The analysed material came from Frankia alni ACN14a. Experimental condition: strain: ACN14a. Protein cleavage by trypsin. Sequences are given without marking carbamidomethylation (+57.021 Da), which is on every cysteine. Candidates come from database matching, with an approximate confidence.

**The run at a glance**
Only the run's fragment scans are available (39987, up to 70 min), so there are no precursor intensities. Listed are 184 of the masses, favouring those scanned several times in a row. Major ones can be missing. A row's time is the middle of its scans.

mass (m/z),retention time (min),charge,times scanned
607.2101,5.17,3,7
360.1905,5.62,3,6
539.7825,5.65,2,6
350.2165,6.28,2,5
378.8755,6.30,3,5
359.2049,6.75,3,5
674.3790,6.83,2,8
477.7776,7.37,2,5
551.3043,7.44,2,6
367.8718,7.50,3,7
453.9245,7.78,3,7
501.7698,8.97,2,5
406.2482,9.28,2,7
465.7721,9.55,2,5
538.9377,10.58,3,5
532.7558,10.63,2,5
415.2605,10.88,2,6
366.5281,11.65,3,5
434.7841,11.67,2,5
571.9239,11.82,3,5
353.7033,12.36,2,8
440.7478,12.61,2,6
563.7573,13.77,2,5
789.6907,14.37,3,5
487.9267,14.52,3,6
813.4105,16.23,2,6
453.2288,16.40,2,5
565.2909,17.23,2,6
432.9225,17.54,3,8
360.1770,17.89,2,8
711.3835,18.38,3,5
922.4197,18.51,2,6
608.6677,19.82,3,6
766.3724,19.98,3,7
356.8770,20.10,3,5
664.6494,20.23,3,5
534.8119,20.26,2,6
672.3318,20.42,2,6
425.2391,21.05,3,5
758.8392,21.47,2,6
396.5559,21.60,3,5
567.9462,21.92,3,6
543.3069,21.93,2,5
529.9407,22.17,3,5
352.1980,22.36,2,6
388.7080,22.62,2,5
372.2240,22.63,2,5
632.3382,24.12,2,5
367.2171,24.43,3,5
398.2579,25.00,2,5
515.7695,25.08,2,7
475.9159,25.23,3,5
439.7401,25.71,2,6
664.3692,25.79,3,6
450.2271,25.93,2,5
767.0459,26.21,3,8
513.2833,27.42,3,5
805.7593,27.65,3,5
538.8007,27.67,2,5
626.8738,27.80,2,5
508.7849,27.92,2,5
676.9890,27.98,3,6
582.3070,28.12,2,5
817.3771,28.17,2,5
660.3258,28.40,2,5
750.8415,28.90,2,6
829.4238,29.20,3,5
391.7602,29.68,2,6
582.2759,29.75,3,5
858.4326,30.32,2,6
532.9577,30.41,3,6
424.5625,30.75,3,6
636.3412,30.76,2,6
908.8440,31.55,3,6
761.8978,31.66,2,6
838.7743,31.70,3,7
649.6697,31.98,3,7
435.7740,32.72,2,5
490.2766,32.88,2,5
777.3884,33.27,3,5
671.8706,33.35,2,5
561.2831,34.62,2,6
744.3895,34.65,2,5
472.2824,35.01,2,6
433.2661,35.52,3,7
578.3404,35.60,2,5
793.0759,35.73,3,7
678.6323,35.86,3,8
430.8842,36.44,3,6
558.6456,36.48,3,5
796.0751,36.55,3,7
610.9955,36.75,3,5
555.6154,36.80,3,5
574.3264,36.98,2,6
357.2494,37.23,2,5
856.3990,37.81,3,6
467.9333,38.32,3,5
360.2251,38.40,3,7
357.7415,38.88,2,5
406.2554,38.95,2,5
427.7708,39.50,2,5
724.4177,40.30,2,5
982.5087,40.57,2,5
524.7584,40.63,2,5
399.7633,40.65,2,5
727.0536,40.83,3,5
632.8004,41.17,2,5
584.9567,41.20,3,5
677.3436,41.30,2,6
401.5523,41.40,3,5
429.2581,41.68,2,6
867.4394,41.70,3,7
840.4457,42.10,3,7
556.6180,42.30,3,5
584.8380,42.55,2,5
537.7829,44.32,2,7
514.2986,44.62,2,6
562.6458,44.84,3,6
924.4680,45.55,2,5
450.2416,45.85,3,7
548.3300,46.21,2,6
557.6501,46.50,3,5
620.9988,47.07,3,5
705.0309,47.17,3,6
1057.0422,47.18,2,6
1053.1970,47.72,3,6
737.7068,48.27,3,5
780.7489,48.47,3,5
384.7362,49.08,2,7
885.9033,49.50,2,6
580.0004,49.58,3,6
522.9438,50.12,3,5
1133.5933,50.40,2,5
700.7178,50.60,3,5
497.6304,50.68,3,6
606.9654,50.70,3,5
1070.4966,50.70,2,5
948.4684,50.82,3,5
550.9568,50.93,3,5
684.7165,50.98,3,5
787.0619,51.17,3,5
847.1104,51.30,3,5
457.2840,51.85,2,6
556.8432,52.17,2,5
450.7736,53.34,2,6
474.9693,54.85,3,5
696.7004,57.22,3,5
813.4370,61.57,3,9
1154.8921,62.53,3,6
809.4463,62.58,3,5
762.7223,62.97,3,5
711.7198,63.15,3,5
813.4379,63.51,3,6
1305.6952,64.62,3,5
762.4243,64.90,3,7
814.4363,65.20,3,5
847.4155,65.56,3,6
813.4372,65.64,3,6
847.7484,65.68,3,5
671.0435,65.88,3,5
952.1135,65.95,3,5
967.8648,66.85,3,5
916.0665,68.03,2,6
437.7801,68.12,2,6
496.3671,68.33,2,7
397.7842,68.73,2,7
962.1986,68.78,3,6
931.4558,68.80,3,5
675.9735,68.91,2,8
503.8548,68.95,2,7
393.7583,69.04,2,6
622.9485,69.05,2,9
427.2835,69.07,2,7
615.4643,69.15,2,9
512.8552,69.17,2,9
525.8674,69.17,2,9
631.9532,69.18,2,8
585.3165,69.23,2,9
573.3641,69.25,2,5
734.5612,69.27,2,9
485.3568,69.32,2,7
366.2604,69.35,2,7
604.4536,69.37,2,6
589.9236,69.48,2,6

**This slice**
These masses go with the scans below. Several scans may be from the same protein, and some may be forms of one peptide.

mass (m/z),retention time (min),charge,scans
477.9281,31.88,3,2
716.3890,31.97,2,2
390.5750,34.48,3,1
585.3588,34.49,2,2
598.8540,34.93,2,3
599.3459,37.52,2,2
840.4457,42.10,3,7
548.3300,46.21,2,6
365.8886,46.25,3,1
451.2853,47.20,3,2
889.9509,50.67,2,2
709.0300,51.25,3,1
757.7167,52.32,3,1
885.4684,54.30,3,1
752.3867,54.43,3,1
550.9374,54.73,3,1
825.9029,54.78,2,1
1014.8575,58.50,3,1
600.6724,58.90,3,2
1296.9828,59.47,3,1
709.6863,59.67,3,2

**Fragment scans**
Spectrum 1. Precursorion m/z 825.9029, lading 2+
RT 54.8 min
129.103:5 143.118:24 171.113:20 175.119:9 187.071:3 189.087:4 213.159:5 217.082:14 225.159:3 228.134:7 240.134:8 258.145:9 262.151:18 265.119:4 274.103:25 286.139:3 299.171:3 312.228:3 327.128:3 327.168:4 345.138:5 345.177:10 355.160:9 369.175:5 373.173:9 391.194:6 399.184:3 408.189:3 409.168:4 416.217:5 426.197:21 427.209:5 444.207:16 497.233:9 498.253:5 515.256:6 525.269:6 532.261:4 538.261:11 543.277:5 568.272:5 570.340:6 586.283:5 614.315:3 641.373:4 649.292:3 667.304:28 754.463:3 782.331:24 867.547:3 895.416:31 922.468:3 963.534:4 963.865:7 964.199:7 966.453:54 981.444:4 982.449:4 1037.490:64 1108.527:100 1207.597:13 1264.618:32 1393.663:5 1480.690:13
Identified fragments: y1 +R (175.119) | y2 +S (262.151) | y3 +E (391.194) | y4 +F (538.261) | y5 +E (667.304) | y6 +D (782.331) | y7 +L (895.416) | y8 +A (966.453) | y9 +A (1037.490) | y10 +A (1108.527) | y11 +V (1207.597) | y12 +G (1264.618) | y13 +E (1393.663) | y14 +S (1480.690) | b2 +AV (171.113) | b3 +S (258.145) | b5 +EG (444.207) | b6 +V (543.277) | b7 +A (614.315) | y5-H2O (649.292) | b3-H2O (240.134) | b4-H2O (369.175) | b5-H2O (426.197) | b6-H2O (525.269) | a2 (143.118) | a5 (416.217) | internal EG (187.071) | internal SE-CO (189.087) | internal SE (217.082) | internal GVA (228.134) | internal SEG (274.103) | internal EGV (286.139) | internal GVAA (299.171) | internal VSEG (373.173)
Rank 1: AVSEGVAAALDEFESR [0.99]

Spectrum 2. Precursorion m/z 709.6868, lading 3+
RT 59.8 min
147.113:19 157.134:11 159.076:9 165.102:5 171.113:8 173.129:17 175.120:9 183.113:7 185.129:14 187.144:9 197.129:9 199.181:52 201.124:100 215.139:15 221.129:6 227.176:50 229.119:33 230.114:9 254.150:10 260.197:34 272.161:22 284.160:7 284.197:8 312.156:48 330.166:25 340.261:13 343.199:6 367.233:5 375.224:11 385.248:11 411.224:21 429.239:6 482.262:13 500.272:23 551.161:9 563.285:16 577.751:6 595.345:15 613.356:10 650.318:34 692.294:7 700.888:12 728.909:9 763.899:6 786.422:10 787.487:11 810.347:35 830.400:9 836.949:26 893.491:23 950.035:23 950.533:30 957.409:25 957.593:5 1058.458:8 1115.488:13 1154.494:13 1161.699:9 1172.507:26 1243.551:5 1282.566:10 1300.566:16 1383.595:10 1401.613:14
Identified fragments: y1 +K (147.113) | y2 +L (260.197) | y3 +D (375.224) | y5 +GM (563.285) | y6 +S (650.318) | y7 +C (810.347) | y8 +F (957.409) | y9 +T (1058.458) | y10 +G (1115.488) | y11 +G (1172.507) | y12 +A (1243.551) | y13 +G (1300.566) | y14 +T (1401.613) | b2 +DL (229.119) | b3 +T (330.166) | b4 +V (429.239) | b5 +A (500.272) | b6 +I (613.356) | y11-H2O (1154.494) | y11-H2O^2 (577.751) | y13-H2O (1282.566) | y14-H2O (1383.595) | b3-H2O (312.156) | b4-H2O (411.224) | b5-H2O (482.262) | b6-H2O (595.345) | a2 (201.124) | internal AI-CO (157.134) | internal TG (159.076) | internal VA (171.113) | internal AI (185.129) | internal LT-CO (187.144) | internal LT-H2O (197.129) | internal II-CO (199.181) | internal LT (215.139) | internal II (227.176) | internal TGA (230.114) | internal TVA-H2O (254.150) | internal TVA (272.161) | internal VAI (284.197) | internal ITGA (343.199) | internal LTVA (385.248)
Rank 1: DLTVAIITGAGGTFCSGMDLK [0.99]

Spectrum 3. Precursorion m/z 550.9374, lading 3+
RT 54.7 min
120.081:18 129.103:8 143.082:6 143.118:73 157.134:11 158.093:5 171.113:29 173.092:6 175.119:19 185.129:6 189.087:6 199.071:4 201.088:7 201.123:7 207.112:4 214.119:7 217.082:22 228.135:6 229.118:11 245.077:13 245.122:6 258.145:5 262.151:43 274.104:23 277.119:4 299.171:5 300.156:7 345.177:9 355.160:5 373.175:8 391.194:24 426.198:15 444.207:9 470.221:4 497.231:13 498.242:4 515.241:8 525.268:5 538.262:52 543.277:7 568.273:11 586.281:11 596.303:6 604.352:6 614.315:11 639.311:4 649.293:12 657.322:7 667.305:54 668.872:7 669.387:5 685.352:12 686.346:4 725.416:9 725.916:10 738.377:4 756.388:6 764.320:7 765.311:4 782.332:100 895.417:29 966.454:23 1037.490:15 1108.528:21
The same neutral mass as scan 1, in a different charge state and at about the same time. The peaks in common include that scan's y3, y4, y5, y6, y7, y8, y9 and y10.
Identified fragments: y1 +R (175.119) | y2 +S (262.151) | y3 +E (391.194) | y4 +F (538.262) | y5 +E (667.305) | y6 +D (782.332) | y7 +L (895.417) | y8 +A (966.454) | y9 +A (1037.490) | y10 +A (1108.528) | b2 +AV (171.113) | b3 +S (258.145) | b5 +EG (444.207) | b6 +V (543.277) | b7 +A (614.315) | b8 +A (685.352) | b9 +A (756.388) | y1-NH3 (158.093) | y2-NH3 (245.122) | y5-H2O (649.293) | y6-H2O (764.320) | y6-NH3 (765.311) | b5-H2O (426.198) | b6-H2O (525.268) | b7-H2O (596.303) | b9-H2O (738.377) | a2 (143.118) | internal AA (143.082) | internal AL-CO (157.134) | internal AL (185.129) | internal SE-CO (189.087) | internal SE-H2O (199.071) | internal LD-CO (201.123) | internal AAA (214.119) | internal SE (217.082) | internal GVA (228.135) | internal LD (229.118) | internal DE (245.077) | internal SEG (274.104) | internal EF (277.119) | internal GVAA (299.171) | internal ALD (300.156) | internal VSEG (373.175) | imm. F (120.081)
Rank 1: AVSEGVAAALDEFESR [0.99]

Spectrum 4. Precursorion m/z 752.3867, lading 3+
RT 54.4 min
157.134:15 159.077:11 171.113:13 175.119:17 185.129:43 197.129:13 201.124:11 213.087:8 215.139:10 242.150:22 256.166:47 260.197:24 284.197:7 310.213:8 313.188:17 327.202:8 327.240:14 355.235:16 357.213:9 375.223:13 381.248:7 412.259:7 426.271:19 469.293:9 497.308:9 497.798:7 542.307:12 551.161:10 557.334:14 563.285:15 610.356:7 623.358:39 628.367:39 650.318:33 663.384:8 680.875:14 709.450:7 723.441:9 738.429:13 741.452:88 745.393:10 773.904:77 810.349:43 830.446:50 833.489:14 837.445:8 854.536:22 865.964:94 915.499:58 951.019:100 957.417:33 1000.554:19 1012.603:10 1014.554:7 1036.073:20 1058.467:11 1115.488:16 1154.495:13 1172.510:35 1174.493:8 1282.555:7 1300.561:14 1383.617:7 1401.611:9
Relative to scan 2, the neutral mass is about 128.10 Da heavier. Shared peaks include that scan's y6, y7, y8, y9, y10, y11, y13 and y14. Shifted by that mass: that scan's b2 to 357.213 (b3 here), b4 to 557.334 (b5 here), b5 to 628.367 (b6 here), b6 to 741.452 (b7 here).
Identified fragments: y2 +LK (260.197) | y3 +D (375.223) | y5 +GM (563.285) | y6 +S (650.318) | y7 +C (810.349) | y8 +F (957.417) | y9 +T (1058.467) | y10 +G (1115.488) | y11 +G (1172.510) | y13 +GA (1300.561) | y14 +T (1401.611) | b3 +KDL (357.213) | b5 +TV (557.334) | b6 +A (628.367) | b7 +I (741.452) | b8 +I (854.536) | b10 +TG (1012.603) | y11-H2O (1154.495) | y13-H2O (1282.555) | y14-H2O (1383.617) | b6-H2O (610.356) | b7-H2O (723.441) | b9-H2O^2 (469.293) | b10-H2O^2 (497.798) | internal VAI (284.197)
Rank 1: KDLTVAIITGAGGTFCSGMDLK [0.99]

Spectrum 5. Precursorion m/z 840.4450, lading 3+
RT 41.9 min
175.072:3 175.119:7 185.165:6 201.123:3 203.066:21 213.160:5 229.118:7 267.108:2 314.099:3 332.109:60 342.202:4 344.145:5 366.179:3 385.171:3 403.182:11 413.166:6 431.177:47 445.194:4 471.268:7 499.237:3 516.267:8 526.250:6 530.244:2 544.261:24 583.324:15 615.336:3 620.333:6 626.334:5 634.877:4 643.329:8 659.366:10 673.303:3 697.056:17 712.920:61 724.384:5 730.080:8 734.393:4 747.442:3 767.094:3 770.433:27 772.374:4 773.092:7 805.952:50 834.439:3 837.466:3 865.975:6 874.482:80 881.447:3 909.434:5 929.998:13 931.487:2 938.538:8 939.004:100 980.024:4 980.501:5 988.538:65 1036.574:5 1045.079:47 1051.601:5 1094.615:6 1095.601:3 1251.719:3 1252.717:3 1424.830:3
Identified fragments: y1 +R (175.119) | y4 +PQA (471.268) | y11^2 (634.877) | y13 +GV (1424.830) | y13^2 (712.920) | y14^2 +D (770.433) | y15^2 +A (805.952) | y16^2 +H (874.482) | y17^2 +E (939.004) | y18^2 +V (988.538) | y19^2 +L (1045.079) | y20^2 +V (1094.615) | y20^3 (730.080) | y21^3 +E (773.092) | b2 +SD (203.066) | b3 +E (332.109) | b4 +V (431.177) | b5 +L (544.261) | b6 +V (643.329) | b7 +E (772.374) | b8 +H (909.434) | y6-NH3 (724.384) | y7-NH3 (837.466) | y9-NH3 (1051.601) | y11-NH3 (1251.719) | y16-NH3^2 (865.975) | y17-H2O^2 (929.998) | y18-NH3^2 (980.024) | y19-NH3^2 (1036.574) | b3-H2O (314.099) | b4-H2O (413.166) | b5-H2O (526.250) | a2 (175.072) | a4 (403.182) | a5 (516.267) | a6 (615.336) | p-H2O^3 (834.439) | internal VL-CO (185.165) | internal VT (201.123) | internal VL (213.160) | internal EV (229.118) | internal EH (267.108) | internal EVL (342.202) | internal DEV (344.145) | internal VEH (366.179) | y11-NH3 iso1 (1252.717)
Rank 1: SDEVLVEHADGVTVITINRPQAR [0.99]

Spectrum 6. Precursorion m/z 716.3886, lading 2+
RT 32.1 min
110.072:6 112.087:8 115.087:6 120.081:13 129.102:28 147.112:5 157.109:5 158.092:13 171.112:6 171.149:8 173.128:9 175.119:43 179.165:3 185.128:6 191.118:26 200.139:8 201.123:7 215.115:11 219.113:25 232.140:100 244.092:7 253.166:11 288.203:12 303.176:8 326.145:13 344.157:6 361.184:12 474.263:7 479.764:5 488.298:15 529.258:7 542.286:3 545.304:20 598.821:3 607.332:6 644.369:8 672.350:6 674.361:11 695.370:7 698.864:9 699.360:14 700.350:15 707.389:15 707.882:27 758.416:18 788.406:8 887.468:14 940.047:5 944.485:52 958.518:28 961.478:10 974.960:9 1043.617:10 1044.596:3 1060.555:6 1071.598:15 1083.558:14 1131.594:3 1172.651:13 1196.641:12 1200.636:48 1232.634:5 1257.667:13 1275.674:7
Identified fragments: y1 +R (175.119) | y2 +G (232.140) | y3 +E (361.184) | y4 +I (474.263) | y5 +A (545.304) | y6 +V (644.369) | y7 +N (758.416) | y9 +GE (944.485) | y11^2 +LR (607.332) | b2 +AF (219.113) | b4 +LR (488.298) | b6 +GE (674.361) | b7 +N (788.406) | b8 +V (887.468) | b9 +A (958.518) | b9^2 (479.764) | b10 +I (1071.598) | b11 +E (1200.636) | b12 +G (1257.667) | y1-H2O (157.109) | y1-NH3 (158.092) | y2-NH3 (215.115) | y3-NH3 (344.157) | y10-NH3 (1083.558) | y10-NH3^2 (542.286) | y11-NH3 (1196.641) | y11-NH3^2 (598.821) | y12-NH3^2 (672.350) | a2 (191.118) | p-H2O^2 (707.389) | p-NH3^2 (707.882) | internal VA (171.112) | internal AI (185.128) | internal EN (244.092) | imm. R-NH3 (112.087) | imm. F (120.081)
Rank 1: AFLRGENVAIEGR [0.99]

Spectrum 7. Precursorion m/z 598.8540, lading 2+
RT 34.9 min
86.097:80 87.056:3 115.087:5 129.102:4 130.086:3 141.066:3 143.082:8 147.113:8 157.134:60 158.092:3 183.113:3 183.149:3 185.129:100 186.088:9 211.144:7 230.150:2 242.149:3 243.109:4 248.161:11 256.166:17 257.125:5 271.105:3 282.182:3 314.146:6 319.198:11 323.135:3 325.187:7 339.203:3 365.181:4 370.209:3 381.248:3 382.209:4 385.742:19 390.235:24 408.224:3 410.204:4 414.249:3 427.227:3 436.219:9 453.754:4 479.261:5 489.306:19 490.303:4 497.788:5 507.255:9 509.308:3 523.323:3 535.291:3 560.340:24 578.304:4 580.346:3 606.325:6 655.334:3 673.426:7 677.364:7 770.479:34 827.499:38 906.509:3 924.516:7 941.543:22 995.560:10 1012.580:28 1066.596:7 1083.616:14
Identified fragments: y1 +K (147.113) | y2 +T (248.161) | y3 +A (319.198) | y4 +A (390.235) | y5 +V (489.306) | y6 +A (560.340) | y7 +L (673.426) | y8 +P (770.479) | y8^2 (385.742) | y9 +G (827.499) | y9^2 (414.249) | y10 +N (941.543) | y11 +A (1012.580) | y12 +A (1083.616) | b2 +IA (185.129) | b3 +A (256.166) | b4 +N (370.209) | b5 +G (427.227) | y1-H2O (129.102) | y1-NH3 (130.086) | y2-H2O (230.150) | y10-NH3 (924.516) | y11-NH3 (995.560) | y11-H2O^2 (497.788) | y12-NH3 (1066.596) | b5-NH3 (410.204) | b6-NH3 (507.255) | a2 (157.134) | internal AA-CO (115.087) | internal AA (143.082) | internal AN-CO (158.092) | internal PL-CO (183.149) | internal AN (186.088) | internal PL (211.144) | internal AVA (242.149) | internal ANG (243.109) | internal AAN (257.125) | internal PLA (282.182) | internal AANG (314.146) | internal GPLA (339.203) | internal PLAV (381.248) | internal NGPL (382.209) | internal PLAVAA (523.323) | imm. L/I (86.097) | imm. N (87.056)
Rank 1: IAANGPLAVAATK [0.99]

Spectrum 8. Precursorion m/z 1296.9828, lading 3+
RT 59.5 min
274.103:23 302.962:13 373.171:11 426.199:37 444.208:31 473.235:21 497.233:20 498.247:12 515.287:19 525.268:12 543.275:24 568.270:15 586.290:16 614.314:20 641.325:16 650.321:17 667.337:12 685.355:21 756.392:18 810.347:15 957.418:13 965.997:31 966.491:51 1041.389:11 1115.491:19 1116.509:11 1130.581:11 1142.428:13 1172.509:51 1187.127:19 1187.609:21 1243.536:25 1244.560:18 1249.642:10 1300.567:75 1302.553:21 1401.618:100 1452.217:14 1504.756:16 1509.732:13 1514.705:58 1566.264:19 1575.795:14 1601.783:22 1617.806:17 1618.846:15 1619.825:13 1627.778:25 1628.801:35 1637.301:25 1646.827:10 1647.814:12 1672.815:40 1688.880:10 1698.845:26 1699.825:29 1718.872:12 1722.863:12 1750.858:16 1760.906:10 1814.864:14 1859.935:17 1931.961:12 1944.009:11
Identified fragments: y6 (650.321) | y7 +C (810.347) | y8 +F (957.418) | y10 +GT (1115.491) | y11 +G (1172.509) | y12 +A (1243.536) | y13 +G (1300.567) | y14 +T (1401.618) | y15 +I (1514.705) | y16 +I (1627.778) | y17 +A (1698.845) | y24^2 (1249.642) | y27^2 +EFE (1452.217) | y28^2 +D (1509.732) | y29^2 +L (1566.264) | y30^2 +A (1601.783) | y31^2 +A (1637.301) | y32^2 +A (1672.815) | y34^2 +GV (1750.858) | b5 (444.208) | b6 +V (543.275) | b7 +A (614.314) | b8 +A (685.355) | b9 +A (756.392) | b17 (1760.906) | b22^2 (1130.581) | b23^2 +I (1187.127) | y31-NH3^2 (1628.801) | b5-H2O (426.199) | b6-H2O (525.268) | b8-H2O (667.337) | b11-H2O (966.491) | internal SEG (274.103) | internal VSEG (373.171)
Rank 1: AVSEGVAAALDEFESRKDLTVAIITGAGGTFCSGMDLK selected as M+2 [0.99]

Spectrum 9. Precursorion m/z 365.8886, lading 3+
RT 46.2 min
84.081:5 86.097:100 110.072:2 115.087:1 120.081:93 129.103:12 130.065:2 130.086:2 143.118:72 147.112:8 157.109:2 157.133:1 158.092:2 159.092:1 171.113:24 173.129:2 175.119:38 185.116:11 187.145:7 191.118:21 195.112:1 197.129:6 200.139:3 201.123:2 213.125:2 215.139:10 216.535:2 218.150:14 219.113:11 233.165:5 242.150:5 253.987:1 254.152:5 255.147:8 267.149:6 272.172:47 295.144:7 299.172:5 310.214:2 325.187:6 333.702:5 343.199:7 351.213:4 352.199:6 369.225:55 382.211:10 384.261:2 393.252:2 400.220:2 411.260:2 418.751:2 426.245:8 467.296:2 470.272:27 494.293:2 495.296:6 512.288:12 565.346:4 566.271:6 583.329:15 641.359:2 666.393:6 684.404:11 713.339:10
Identified fragments: y1 +R (175.119) | y2 +P (272.172) | y3 +P (369.225) | y3^2 (185.116) | y4 +T (470.272) | y6 +TL (684.404) | b2 +GL (171.113) | b3 +A (242.150) | b4 +G (299.172) | y1-H2O (157.109) | y1-NH3 (158.092) | y2-NH3 (255.147) | y3-H2O (351.213) | y3-NH3 (352.199) | y5-H2O (565.346) | y6-H2O (666.393) | y6-H2O^2 (333.702) | y8-H2O^2 (418.751) | b6-H2O (495.296) | a2 (143.118) | internal IT-CO (187.145) | internal PP (195.112) | internal IT-H2O (197.129) | internal IT (215.139) | internal AGIT (343.199) | imm. L/I (86.097)
Rank 1: GLAGITLTPPR [0.99]

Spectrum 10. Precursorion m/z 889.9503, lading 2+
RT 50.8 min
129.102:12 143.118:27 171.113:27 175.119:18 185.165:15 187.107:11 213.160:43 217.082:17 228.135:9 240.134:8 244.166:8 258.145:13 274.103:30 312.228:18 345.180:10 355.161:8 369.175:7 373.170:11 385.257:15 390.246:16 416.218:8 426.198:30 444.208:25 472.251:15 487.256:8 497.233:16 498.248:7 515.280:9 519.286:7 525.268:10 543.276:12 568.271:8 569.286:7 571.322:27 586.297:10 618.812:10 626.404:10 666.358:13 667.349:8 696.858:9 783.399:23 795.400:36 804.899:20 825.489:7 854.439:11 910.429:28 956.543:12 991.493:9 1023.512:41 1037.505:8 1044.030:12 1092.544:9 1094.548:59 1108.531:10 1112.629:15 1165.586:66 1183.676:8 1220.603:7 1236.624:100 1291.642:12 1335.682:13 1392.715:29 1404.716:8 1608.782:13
Relative to scan 1, this peptide measures about 128.09 Da heavier. Recurring here: that scan's b2, b3, b5 and b6. Shifted by that mass: scan 1's y2 to 390.246 (y3 here), y3 to 519.286 (y4 here), y4 to 666.358 (y5 here), y5 to 795.400 (y6 here), y6 to 910.429 (y7 here).
Identified fragments: y3 +SRK (390.246) | y4 +E (519.286) | y5 +F (666.358) | y6 +E (795.400) | y7 +D (910.429) | y8 +L (1023.512) | y9 +A (1094.548) | y10 +A (1165.586) | y11 +A (1236.624) | y11^2 (618.812) | y12 +V (1335.682) | y13 +G (1392.715) | y13^2 (696.858) | y15 +SE (1608.782) | y15^2 (804.899) | y16^2 +V (854.439) | b2 +AV (171.113) | b3 +S (258.145) | b5 +EG (444.208) | b6 +V (543.276) | y1-H2O (129.102) | b3-H2O (240.134) | b4-H2O (369.175) | b5-H2O (426.198) | b6-H2O (525.268) | b8-H2O (667.349) | a2 (143.118) | a5 (416.218) | a6 (515.280) | internal VS (187.107) | internal SE (217.082) | internal GVA (228.135) | internal SEG (274.103) | internal VSEG (373.170)
Rank 1: AVSEGVAAALDEFESRK [0.99]

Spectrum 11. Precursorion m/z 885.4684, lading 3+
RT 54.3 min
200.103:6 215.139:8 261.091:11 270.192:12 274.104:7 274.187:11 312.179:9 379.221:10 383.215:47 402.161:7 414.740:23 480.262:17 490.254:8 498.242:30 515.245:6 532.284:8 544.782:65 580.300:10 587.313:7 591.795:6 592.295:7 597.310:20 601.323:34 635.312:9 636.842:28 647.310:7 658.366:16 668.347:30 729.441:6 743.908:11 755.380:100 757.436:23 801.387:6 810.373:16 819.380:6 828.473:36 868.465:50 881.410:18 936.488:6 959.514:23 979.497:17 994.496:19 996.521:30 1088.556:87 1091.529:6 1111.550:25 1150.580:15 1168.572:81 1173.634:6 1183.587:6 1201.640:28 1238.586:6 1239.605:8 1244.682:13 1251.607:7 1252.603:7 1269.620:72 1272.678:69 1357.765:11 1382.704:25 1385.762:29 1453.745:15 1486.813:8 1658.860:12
Identified fragments: y2 +HR (312.179) | y3 +A (383.215) | y4 +D (498.242) | y5 +V (597.310) | y6 +A (668.347) | y7 +S (755.380) | y8 +L (868.465) | y9 +Q (996.521) | y10 +D (1111.550) | y11 +G (1168.572) | y12 +T (1269.620) | y12^2 (635.312) | y13 +L (1382.704) | y14 +A (1453.745) | b2 +RI (270.192) | b5 +PYQ (658.366) | b6 +V (757.436) | b6^2 (379.221) | b7 +A (828.473) | b7^2 (414.740) | b8 +M (959.514) | b8^2 (480.262) | b9 +E (1088.556) | b9^2 (544.782) | b10 +L (1201.640) | b10^2 (601.323) | b11 +A (1272.678) | b11^2 (636.842) | b12 +L (1385.762) | b13 +T (1486.813) | b13^2 (743.908) | b15 +GD (1658.860) | y9-NH3 (979.497) | y9-NH3^2 (490.254) | y12-H2O (1251.607) | y12-NH3 (1252.603) | a6 (729.441) | a11 (1244.682) | a12 (1357.765) | internal LT (215.139) | internal ME (261.091) | internal TGD (274.104) | internal TGDQ (402.161)
Rank 1: RIPYQVAMELALTGDQLSAVDAHR [0.90]

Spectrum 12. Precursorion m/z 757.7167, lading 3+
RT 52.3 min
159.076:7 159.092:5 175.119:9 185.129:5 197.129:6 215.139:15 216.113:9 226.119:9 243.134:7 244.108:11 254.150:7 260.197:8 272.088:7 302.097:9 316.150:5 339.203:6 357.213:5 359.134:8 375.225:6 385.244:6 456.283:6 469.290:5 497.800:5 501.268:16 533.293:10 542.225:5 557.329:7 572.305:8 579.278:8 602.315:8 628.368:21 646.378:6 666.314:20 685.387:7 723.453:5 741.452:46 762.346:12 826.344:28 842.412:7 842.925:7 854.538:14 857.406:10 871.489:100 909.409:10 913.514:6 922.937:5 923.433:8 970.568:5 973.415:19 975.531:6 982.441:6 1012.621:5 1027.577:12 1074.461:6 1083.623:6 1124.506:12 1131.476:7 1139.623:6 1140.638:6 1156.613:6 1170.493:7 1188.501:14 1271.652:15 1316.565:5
Against scan 4, this peptide measures about 15.99 Da heavier. Recurring here: that scan's b3, b5, b6, b7, b8, y2 and y3. Moved by the same mass: scan 4's y5 to 579.278, y6 to 666.314, y7 to 826.344, y8 to 973.415, y9 to 1074.461.
Identified fragments: y2 +LK (260.197) | y3 +D (375.225) | y5 +GM[Oxidation] (579.278) | y6 +S (666.314) | y7 +C (826.344) | y8 +F (973.415) | y9 +T (1074.461) | y10 +G (1131.476) | y11 +G (1188.501) | y13 +GA (1316.565) | b3 +KDL (357.213) | b5 +TV (557.329) | b6 +A (628.368) | b7 +I (741.452) | b8 +I (854.538) | y6-CH4SO (602.315) | y7-CH4SO (762.346) | y8-CH4SO (909.409) | y11-CH4SO (1124.506) | y11-H2O (1170.493) | b2-H2O (226.119) | b3-H2O (339.203) | b9-H2O^2 (469.290) | b10-H2O^2 (497.800) | internal LTVA (385.244)
Rank 1: KDLTVAIITGAGGTFCSGM[Oxidation]DLK [0.99]
Likely co-fragmented peptide: GWDEGVPQLSLGEK (2+, m/z 757.88): b2 (244.108) | b3 (359.134) | y5 (533.293) | y6 (646.378) | y8 (871.489) | y10 (1027.577) | y12 (1271.652)

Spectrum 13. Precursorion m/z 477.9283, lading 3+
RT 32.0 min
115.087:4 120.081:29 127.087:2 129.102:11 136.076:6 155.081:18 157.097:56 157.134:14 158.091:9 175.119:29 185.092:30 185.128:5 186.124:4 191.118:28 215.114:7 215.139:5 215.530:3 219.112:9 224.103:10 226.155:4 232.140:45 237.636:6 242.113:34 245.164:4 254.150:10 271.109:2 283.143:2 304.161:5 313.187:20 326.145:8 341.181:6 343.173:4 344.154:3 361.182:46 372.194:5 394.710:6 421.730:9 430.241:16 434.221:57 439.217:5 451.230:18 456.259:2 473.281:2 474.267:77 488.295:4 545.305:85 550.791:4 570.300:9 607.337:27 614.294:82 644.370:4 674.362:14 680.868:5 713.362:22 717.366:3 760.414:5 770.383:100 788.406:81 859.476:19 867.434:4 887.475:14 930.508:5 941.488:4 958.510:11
The same neutral mass as scan 6, in a different charge state and at about the same time. The peaks in common include scan 6's b9, y1, y2, y3, y4, y5, y6 and y11^2.
Identified fragments: y1 +R (175.119) | y2 +G (232.140) | y3 +E (361.182) | y4 +I (474.267) | y4^2 (237.636) | y5 +A (545.305) | y6 +V (644.370) | y10^2 (550.791) | y11^2 +L (607.337) | y12^2 +F (680.868) | b2 +AF (219.112) | b4 +LR (488.295) | b6 +GE (674.362) | b7 +N (788.406) | b7^2 (394.710) | b8 +V (887.475) | b9 +A (958.510) | y1-NH3 (158.091) | y2-NH3 (215.114) | y3-H2O (343.173) | y3-NH3 (344.154) | y4-H2O (456.259) | b9-NH3 (941.488) | a2 (191.118) | a7 (760.414) | a8 (859.476) | internal AI-CO (157.134) | internal AI (185.128) | imm. F (120.081)
Rank 1: AFLRGENVAIEGR [0.99]

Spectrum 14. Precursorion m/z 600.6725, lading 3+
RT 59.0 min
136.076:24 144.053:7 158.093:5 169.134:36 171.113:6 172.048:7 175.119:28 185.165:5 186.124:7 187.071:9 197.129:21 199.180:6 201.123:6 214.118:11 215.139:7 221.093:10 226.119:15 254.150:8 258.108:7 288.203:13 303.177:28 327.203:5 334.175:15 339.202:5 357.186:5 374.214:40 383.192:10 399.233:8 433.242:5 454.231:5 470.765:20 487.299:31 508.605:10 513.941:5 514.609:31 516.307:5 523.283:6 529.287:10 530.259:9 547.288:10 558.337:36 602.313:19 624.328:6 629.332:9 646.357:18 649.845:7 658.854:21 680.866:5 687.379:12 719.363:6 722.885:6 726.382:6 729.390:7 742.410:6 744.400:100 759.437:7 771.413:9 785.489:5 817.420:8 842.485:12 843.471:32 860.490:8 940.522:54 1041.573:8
Identified fragments: y1 +R (175.119) | y3 +GA (303.177) | y4 +A (374.214) | y5 +L (487.299) | y6 +A (558.337) | y7 +E (687.379) | y8 +G (744.400) | y9 +V (843.471) | y10 +P (940.522) | y10^2 (470.765) | y11 +T (1041.573) | b2 +YG (221.093) | b3 +L (334.175) | b4 +V (433.242) | b5 +N (547.288) | b6 +V (646.357) | b7 +L (759.437) | b8 +T (860.490) | y1-NH3 (158.093) | y4-NH3 (357.186) | b5-NH3 (530.259) | b6-NH3 (629.332) | b7-NH3 (742.410) | b8-H2O (842.485) | internal PV-CO (169.134) | internal GL (171.113) | internal VN-CO (186.124) | internal GE (187.071) | internal PV (197.129) | internal VN (214.118) | internal LT (215.139) | internal PVG (254.150) | internal GEA (258.108) | internal LVN (327.203) | internal PVGE (383.192) | internal PVGEA (454.231) | imm. Y (136.076)
Rank 1: YGLVNVLTPVGEALAGAR [0.99]

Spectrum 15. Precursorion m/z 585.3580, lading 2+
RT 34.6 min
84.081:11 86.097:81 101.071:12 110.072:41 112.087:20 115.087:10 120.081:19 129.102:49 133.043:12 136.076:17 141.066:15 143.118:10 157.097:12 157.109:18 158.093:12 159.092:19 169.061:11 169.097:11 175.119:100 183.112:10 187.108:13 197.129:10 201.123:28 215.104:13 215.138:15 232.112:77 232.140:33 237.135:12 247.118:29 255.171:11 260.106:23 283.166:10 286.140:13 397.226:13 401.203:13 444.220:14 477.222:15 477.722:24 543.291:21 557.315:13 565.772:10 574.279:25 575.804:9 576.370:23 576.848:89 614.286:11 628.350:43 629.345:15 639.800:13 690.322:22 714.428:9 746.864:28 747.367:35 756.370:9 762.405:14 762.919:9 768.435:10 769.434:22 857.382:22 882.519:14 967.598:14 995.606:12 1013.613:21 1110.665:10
Identified fragments: y1 +R (175.119) | y8 (714.428) | y11 +SLV (1013.613) | b9 (769.434) | b10 +L (882.519) | b11 +L (995.606) | y1-H2O (157.109) | y1-NH3 (158.093) | p-NH3^2 (576.848) | imm. L/I (86.097) | imm. R-NH3 (112.087)
Rank 1: RSLVAGAGGLLR [0.90]

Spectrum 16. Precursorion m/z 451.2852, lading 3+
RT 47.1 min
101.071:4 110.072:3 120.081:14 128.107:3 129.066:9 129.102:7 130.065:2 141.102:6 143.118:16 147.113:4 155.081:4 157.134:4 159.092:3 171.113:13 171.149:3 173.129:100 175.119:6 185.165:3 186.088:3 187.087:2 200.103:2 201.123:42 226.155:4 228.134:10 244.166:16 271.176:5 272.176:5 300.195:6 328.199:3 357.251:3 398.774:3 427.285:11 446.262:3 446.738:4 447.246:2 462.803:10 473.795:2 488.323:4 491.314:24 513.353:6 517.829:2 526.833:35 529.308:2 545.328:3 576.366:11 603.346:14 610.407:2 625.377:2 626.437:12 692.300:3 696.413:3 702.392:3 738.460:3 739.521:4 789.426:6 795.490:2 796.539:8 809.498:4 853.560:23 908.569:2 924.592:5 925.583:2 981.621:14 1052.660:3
Identified fragments: y1 +K (147.113) | y2 +P (244.166) | y3 +L (357.251) | y4 +R (513.353) | y5 +L (626.437) | y6 +L (739.521) | y7 +G (796.539) | y7^2 (398.774) | y8 +G (853.560) | y8^2 (427.285) | y9 +A (924.592) | y9^2 (462.803) | y10 +G (981.621) | y10^2 (491.314) | y11 +A (1052.660) | y11^2 (526.833) | y12^2 +V (576.366) | b2 +SL (201.123) | b3 +V (300.195) | y1-H2O (129.102) | y2-H2O (226.155) | a2 (173.129) | internal AG-CO (101.071) | internal AG (129.066) | internal VA-CO (143.118) | internal VA (171.113) | internal GAG (186.088) | internal AGA (200.103) | internal VAG (228.134)
Rank 1: SLVAGAGGLLRLPK [0.99]

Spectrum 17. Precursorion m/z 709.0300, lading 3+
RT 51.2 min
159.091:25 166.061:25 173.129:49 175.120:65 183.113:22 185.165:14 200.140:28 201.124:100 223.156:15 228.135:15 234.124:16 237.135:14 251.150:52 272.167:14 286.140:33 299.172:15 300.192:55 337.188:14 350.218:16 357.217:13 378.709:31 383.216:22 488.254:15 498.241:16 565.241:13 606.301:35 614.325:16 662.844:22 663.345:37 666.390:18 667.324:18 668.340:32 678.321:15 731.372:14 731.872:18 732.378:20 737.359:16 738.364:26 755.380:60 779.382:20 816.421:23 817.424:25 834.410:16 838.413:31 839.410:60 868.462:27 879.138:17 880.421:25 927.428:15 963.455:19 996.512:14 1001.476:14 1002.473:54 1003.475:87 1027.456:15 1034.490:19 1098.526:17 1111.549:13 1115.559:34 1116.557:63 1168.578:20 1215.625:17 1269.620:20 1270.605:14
Compared with scan 11, the neutral mass is about 529.32 Da lighter. The peaks in common include that scan's y4, y6, y7, y8, y9, y10, y11 and y12.
Identified fragments: y1 +R (175.120) | y3 +AH (383.216) | y4 +D (498.241) | y6 +AV (668.340) | y7 +S (755.380) | y8 +L (868.462) | y9 +Q (996.512) | y10 +D (1111.549) | y11 +G (1168.578) | y12 +T (1269.620) | b2 +QV (228.135) | b3 +A (299.172) | y7-H2O (737.359) | y7-NH3 (738.364) | a2 (200.140) | internal AVD (286.140)
Rank 1: QVAMELALTGDQLSAVDAHR [0.99]

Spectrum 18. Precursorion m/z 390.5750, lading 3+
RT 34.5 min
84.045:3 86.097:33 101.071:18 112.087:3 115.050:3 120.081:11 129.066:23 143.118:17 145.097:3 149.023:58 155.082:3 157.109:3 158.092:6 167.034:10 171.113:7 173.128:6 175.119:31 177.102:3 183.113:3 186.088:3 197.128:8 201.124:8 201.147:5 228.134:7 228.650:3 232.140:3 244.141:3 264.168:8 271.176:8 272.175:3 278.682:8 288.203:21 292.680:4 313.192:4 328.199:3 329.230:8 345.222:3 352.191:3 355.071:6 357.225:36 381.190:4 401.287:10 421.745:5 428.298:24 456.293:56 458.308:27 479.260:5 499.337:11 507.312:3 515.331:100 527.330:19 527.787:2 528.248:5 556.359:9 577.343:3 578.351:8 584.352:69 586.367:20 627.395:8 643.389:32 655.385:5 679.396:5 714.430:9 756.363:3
Identified fragments: y1 +R (175.119) | y2 +L (288.203) | y3 +L (401.287) | y3^2 (201.147) | y4 +G (458.308) | y5 +G (515.331) | y6 +A (586.367) | y7 +G (643.389) | y8 +A (714.430) | y11^2 +SLV (507.312) | b2 +RS (244.141) | b3 +L (357.225) | b4 +V (456.293) | b4^2 (228.650) | b5 +A (527.330) | b5^2 (264.168) | b6 +G (584.352) | b6^2 (292.680) | b7 +A (655.385) | b7^2 (328.199) | y1-H2O (157.109) | y1-NH3 (158.092) | y2-NH3 (271.176) | a3 (329.230) | a4 (428.298) | a5 (499.337) | a6 (556.359) | a7 (627.395) | internal AG-CO (101.071) | internal GG (115.050) | internal AG (129.066) | internal VA-CO (143.118) | internal VA (171.113) | internal SL-CO (173.128) | internal SL-H2O (183.113) | internal GAG (186.088) | internal SL (201.124) | internal VAG (228.134) | imm. L/I (86.097) | imm. R-NH3 (112.087)
Rank 1: RSLVAGAGGLLR [0.99]

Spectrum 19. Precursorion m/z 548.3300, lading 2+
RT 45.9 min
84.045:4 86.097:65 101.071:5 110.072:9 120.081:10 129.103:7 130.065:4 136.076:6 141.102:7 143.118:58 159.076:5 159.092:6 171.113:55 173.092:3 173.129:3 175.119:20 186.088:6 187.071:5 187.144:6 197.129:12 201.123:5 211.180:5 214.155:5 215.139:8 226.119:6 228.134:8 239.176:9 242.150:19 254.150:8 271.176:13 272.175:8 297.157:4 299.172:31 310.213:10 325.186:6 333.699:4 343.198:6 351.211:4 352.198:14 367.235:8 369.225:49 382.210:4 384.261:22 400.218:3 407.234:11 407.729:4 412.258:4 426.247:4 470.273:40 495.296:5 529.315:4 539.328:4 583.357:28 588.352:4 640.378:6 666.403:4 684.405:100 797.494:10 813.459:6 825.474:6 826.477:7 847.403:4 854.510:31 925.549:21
The same neutral mass as scan 9, at another charge and at about the same time. The peaks in common include scan 9's b2, b3, b4, y1, y2, y3, y4 and y6.
Identified fragments: y1 +R (175.119) | y2 +P (272.175) | y3 +P (369.225) | y4 +T (470.273) | y5 +L (583.357) | y6 +T (684.405) | y7 +I (797.494) | y8 +G (854.510) | y9 +A (925.549) | b2 +GL (171.113) | b3 +A (242.150) | b4 +G (299.172) | b5 +I (412.258) | y3-NH3 (352.198) | y6-H2O^2 (333.699) | b6-H2O (495.296) | a2 (143.118) | a3 (214.155) | a4 (271.176) | a5 (384.261) | p-H2O^2 (539.328) | internal IT-CO (187.144) | internal IT-H2O (197.129) | internal IT (215.139) | internal AGIT (343.198) | imm. L/I (86.097)
Rank 1: GLAGITLTPPR [0.99]

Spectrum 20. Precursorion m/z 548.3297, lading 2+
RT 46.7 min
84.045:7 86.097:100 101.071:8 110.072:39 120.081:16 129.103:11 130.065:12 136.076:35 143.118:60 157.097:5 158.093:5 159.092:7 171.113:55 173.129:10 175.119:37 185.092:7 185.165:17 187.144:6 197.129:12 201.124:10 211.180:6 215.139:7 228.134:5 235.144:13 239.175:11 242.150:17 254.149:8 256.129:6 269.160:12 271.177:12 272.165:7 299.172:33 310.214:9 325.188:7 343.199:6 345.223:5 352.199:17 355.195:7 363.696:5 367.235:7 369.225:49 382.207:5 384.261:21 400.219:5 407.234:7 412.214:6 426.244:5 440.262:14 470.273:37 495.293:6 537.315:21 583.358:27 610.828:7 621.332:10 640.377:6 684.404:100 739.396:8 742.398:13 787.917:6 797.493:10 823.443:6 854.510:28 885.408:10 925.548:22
Same precursor as scan 19. The peaks in common include scan 19's y1, y3, y4, y5, y6, y7, y8 and y9.
Identified fragments: y1 +R (175.119) | y3 +PP (369.225) | y4 +T (470.273) | y5 +L (583.358) | y6 +T (684.404) | y7 +I (797.493) | y8 +G (854.510) | y9 +A (925.548) | b2 +GL (171.113) | b3 +A (242.150) | b4 +G (299.172) | y1-NH3 (158.093) | y3-NH3 (352.199) | b6-H2O (495.293) | a2 (143.118) | a4 (271.177) | internal IT-CO (187.144) | internal IT-H2O (197.129) | internal IT (215.139) | internal AGIT (343.199) | imm. L/I (86.097)
Rank 1: GLAGITLTPPR [0.99]

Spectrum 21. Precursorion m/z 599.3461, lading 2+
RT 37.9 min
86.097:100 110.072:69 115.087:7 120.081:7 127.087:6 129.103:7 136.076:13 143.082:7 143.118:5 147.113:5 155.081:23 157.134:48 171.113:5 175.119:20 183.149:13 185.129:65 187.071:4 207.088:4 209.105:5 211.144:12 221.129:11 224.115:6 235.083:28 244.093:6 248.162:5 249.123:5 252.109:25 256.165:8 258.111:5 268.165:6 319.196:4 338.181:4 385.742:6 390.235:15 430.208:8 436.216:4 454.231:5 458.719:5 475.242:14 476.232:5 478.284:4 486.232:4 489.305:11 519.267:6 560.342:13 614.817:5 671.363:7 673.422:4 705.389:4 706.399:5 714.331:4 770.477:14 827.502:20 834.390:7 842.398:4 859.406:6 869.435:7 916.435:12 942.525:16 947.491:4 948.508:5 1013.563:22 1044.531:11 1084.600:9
Relative to scan 7, this peptide measures about 0.98 Da heavier. Shared peaks include that scan's y3, y4, y5, y6, y7, y8, y8^2 and y9. Shifted by that mass: scan 7's y10 to 942.525, y11 to 1013.563, y12 to 1084.600.
Identified fragments: y1 +K (147.113) | y2 +T (248.162) | y3 +A (319.196) | y4 +A (390.235) | y5 +V (489.305) | y6 +A (560.342) | y7 +L (673.422) | y8 +P (770.477) | y8^2 (385.742) | y9 +G (827.502) | y10 +N[Deamidated] (942.525) | y11 +A (1013.563) | y12 +A (1084.600) | b2 +IA (185.129) | b3 +A (256.165) | y1-H2O (129.103) | a2 (157.134) | internal AA-CO (115.087) | internal GP-CO (127.087) | internal AA (143.082) | internal AV-CO (143.118) | internal GP (155.081) | internal AV (171.113) | internal PL-CO (183.149) | internal AN[Deamidated] (187.071) | internal PL (211.144) | internal AN[Deamidated]G (244.093) | internal AAN[Deamidated] (258.111) | internal GPL (268.165) | imm. L/I (86.097)
Rank 1: IAAN[Deamidated]GPLAVAATK [0.99]

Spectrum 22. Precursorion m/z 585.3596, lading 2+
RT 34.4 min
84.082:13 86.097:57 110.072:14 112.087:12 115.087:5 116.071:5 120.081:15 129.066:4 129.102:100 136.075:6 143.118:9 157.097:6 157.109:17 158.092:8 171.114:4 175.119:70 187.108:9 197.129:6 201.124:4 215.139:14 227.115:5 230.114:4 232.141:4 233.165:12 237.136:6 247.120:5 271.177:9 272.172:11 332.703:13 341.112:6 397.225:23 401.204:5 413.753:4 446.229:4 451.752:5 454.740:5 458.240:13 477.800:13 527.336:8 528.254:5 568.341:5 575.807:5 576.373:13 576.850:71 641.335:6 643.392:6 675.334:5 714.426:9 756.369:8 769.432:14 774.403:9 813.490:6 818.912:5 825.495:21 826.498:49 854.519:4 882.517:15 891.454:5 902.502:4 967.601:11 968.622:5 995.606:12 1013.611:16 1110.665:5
The same neutral mass as scan 18, in a different charge state and at about the same time. Shared peaks include scan 18's b5, y1, y7 and y8.
Identified fragments: y1 +R (175.119) | y7 (643.392) | y8 +A (714.426) | y9 +V (813.490) | y11 +SL (1013.611) | b5 (527.336) | b9 (769.432) | b10 +L (882.517) | b11 +L (995.606) | y1-H2O (157.109) | y1-NH3 (158.092) | y2-NH3 (271.177) | b2-NH3 (227.115) | a10 (854.519) | a11 (967.601) | p-NH3^2 (576.850) | imm. L/I (86.097) | imm. R-NH3 (112.087)
Rank 1: RSLVAGAGGLLR [0.99]

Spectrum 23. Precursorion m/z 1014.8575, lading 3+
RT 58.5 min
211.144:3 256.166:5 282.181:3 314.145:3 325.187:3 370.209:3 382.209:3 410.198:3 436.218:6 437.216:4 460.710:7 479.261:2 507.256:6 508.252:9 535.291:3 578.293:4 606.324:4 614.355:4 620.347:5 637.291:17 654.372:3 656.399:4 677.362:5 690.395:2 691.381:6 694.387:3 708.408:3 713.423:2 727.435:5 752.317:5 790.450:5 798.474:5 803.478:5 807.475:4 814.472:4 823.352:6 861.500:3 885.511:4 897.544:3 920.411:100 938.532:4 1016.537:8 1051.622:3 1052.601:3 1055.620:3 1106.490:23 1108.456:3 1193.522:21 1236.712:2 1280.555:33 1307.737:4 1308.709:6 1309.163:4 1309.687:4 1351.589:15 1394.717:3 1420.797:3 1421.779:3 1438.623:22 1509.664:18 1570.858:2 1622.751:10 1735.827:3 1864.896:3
Identified fragments: y3 +FDR (437.216) | y4 +A (508.252) | y5 +E (637.291) | y6 +D (752.317) | y7 +A (823.352) | y8 +P (920.411) | y8^2 (460.710) | y9 +W (1106.490) | y10 +S (1193.522) | y11 +S (1280.555) | y12 +A (1351.589) | y13 +S (1438.623) | y14 +A (1509.664) | y15 +L (1622.751) | y16 +I (1735.827) | y17 +E (1864.896) | b3 +IAA (256.166) | b4 +N (370.209) | b8 (708.408) | b9 +V (807.475) | b14 (1307.737) | b14^2 (654.372) | b5-NH3 (410.198) | b6-NH3 (507.256) | b7-NH3 (620.347) | b8-H2O (690.395) | b8-NH3 (691.381) | b9-NH3 (790.450) | internal PL (211.144) | internal PLA (282.181) | internal AANG (314.145) | internal NGPL (382.209)
Rank 1: IAANGPLAVAATKEILASASSWPADEAFDR [0.99]

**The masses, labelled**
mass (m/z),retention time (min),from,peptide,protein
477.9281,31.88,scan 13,AFLRGENVAIEGR,Enoyl-CoA hydratase (Q0RJ70)
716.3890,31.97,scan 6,AFLRGENVAIEGR,Enoyl-CoA hydratase (Q0RJ70)
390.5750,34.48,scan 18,RSLVAGAGGLLR,Enoyl-CoA hydratase (Q0RJ70)
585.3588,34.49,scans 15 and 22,RSLVAGAGGLLR,Enoyl-CoA hydratase (Q0RJ70)
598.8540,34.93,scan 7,IAANGPLAVAATK,Enoyl-CoA hydratase (Q0RJ70)
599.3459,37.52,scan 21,IAAN[Deamidated]GPLAVAATK,Enoyl-CoA hydratase (Q0RJ70)
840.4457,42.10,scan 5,SDEVLVEHADGVTVITINRPQAR,Enoyl-CoA hydratase (Q0RJ70)
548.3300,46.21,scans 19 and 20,GLAGITLTPPR,Enoyl-CoA hydratase (Q0RJ70)
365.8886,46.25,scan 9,GLAGITLTPPR,Enoyl-CoA hydratase (Q0RJ70)
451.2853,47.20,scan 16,SLVAGAGGLLRLPK,Enoyl-CoA hydratase (Q0RJ70)
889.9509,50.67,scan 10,AVSEGVAAALDEFESRK,Enoyl-CoA hydratase (Q0RJ70)
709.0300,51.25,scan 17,QVAMELALTGDQLSAVDAHR,Enoyl-CoA hydratase (Q0RJ70)
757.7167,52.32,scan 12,KDLTVAIITGAGGTFCSGM[Oxidation]DLK,Enoyl-CoA hydratase (Q0RJ70)
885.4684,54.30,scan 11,RIPYQVAMELALTGDQLSAVDAHR,Enoyl-CoA hydratase (Q0RJ70)
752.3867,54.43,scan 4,KDLTVAIITGAGGTFCSGMDLK,Enoyl-CoA hydratase (Q0RJ70)
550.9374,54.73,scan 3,AVSEGVAAALDEFESR,Enoyl-CoA hydratase (Q0RJ70)
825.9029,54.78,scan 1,AVSEGVAAALDEFESR,Enoyl-CoA hydratase (Q0RJ70)
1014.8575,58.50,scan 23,IAANGPLAVAATKEILASASSWPADEAFDR,Enoyl-CoA hydratase (Q0RJ70)
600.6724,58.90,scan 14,YGLVNVLTPVGEALAGAR,Enoyl-CoA hydratase (Q0RJ70)
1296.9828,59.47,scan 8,AVSEGVAAALDEFESRKDLTVAIITGAGGTFCSGMDLK selected as M+2,Enoyl-CoA hydratase (Q0RJ70)
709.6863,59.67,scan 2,DLTVAIITGAGGTFCSGMDLK,Enoyl-CoA hydratase (Q0RJ70)

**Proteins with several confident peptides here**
- Scans 1, 2, 3, 4, 5, 6, 7, 8, 9, 10, 11, 12, 13, 14, 15, 16, 17, 18, 19, 20, 21, 22 and 23: 15 peptides of Enoyl-CoA hydratase (FRAAL3799, Q0RJ70). These scans cover residues 2-24, 30-91, 131-187 and 193-222 of its 254 residues.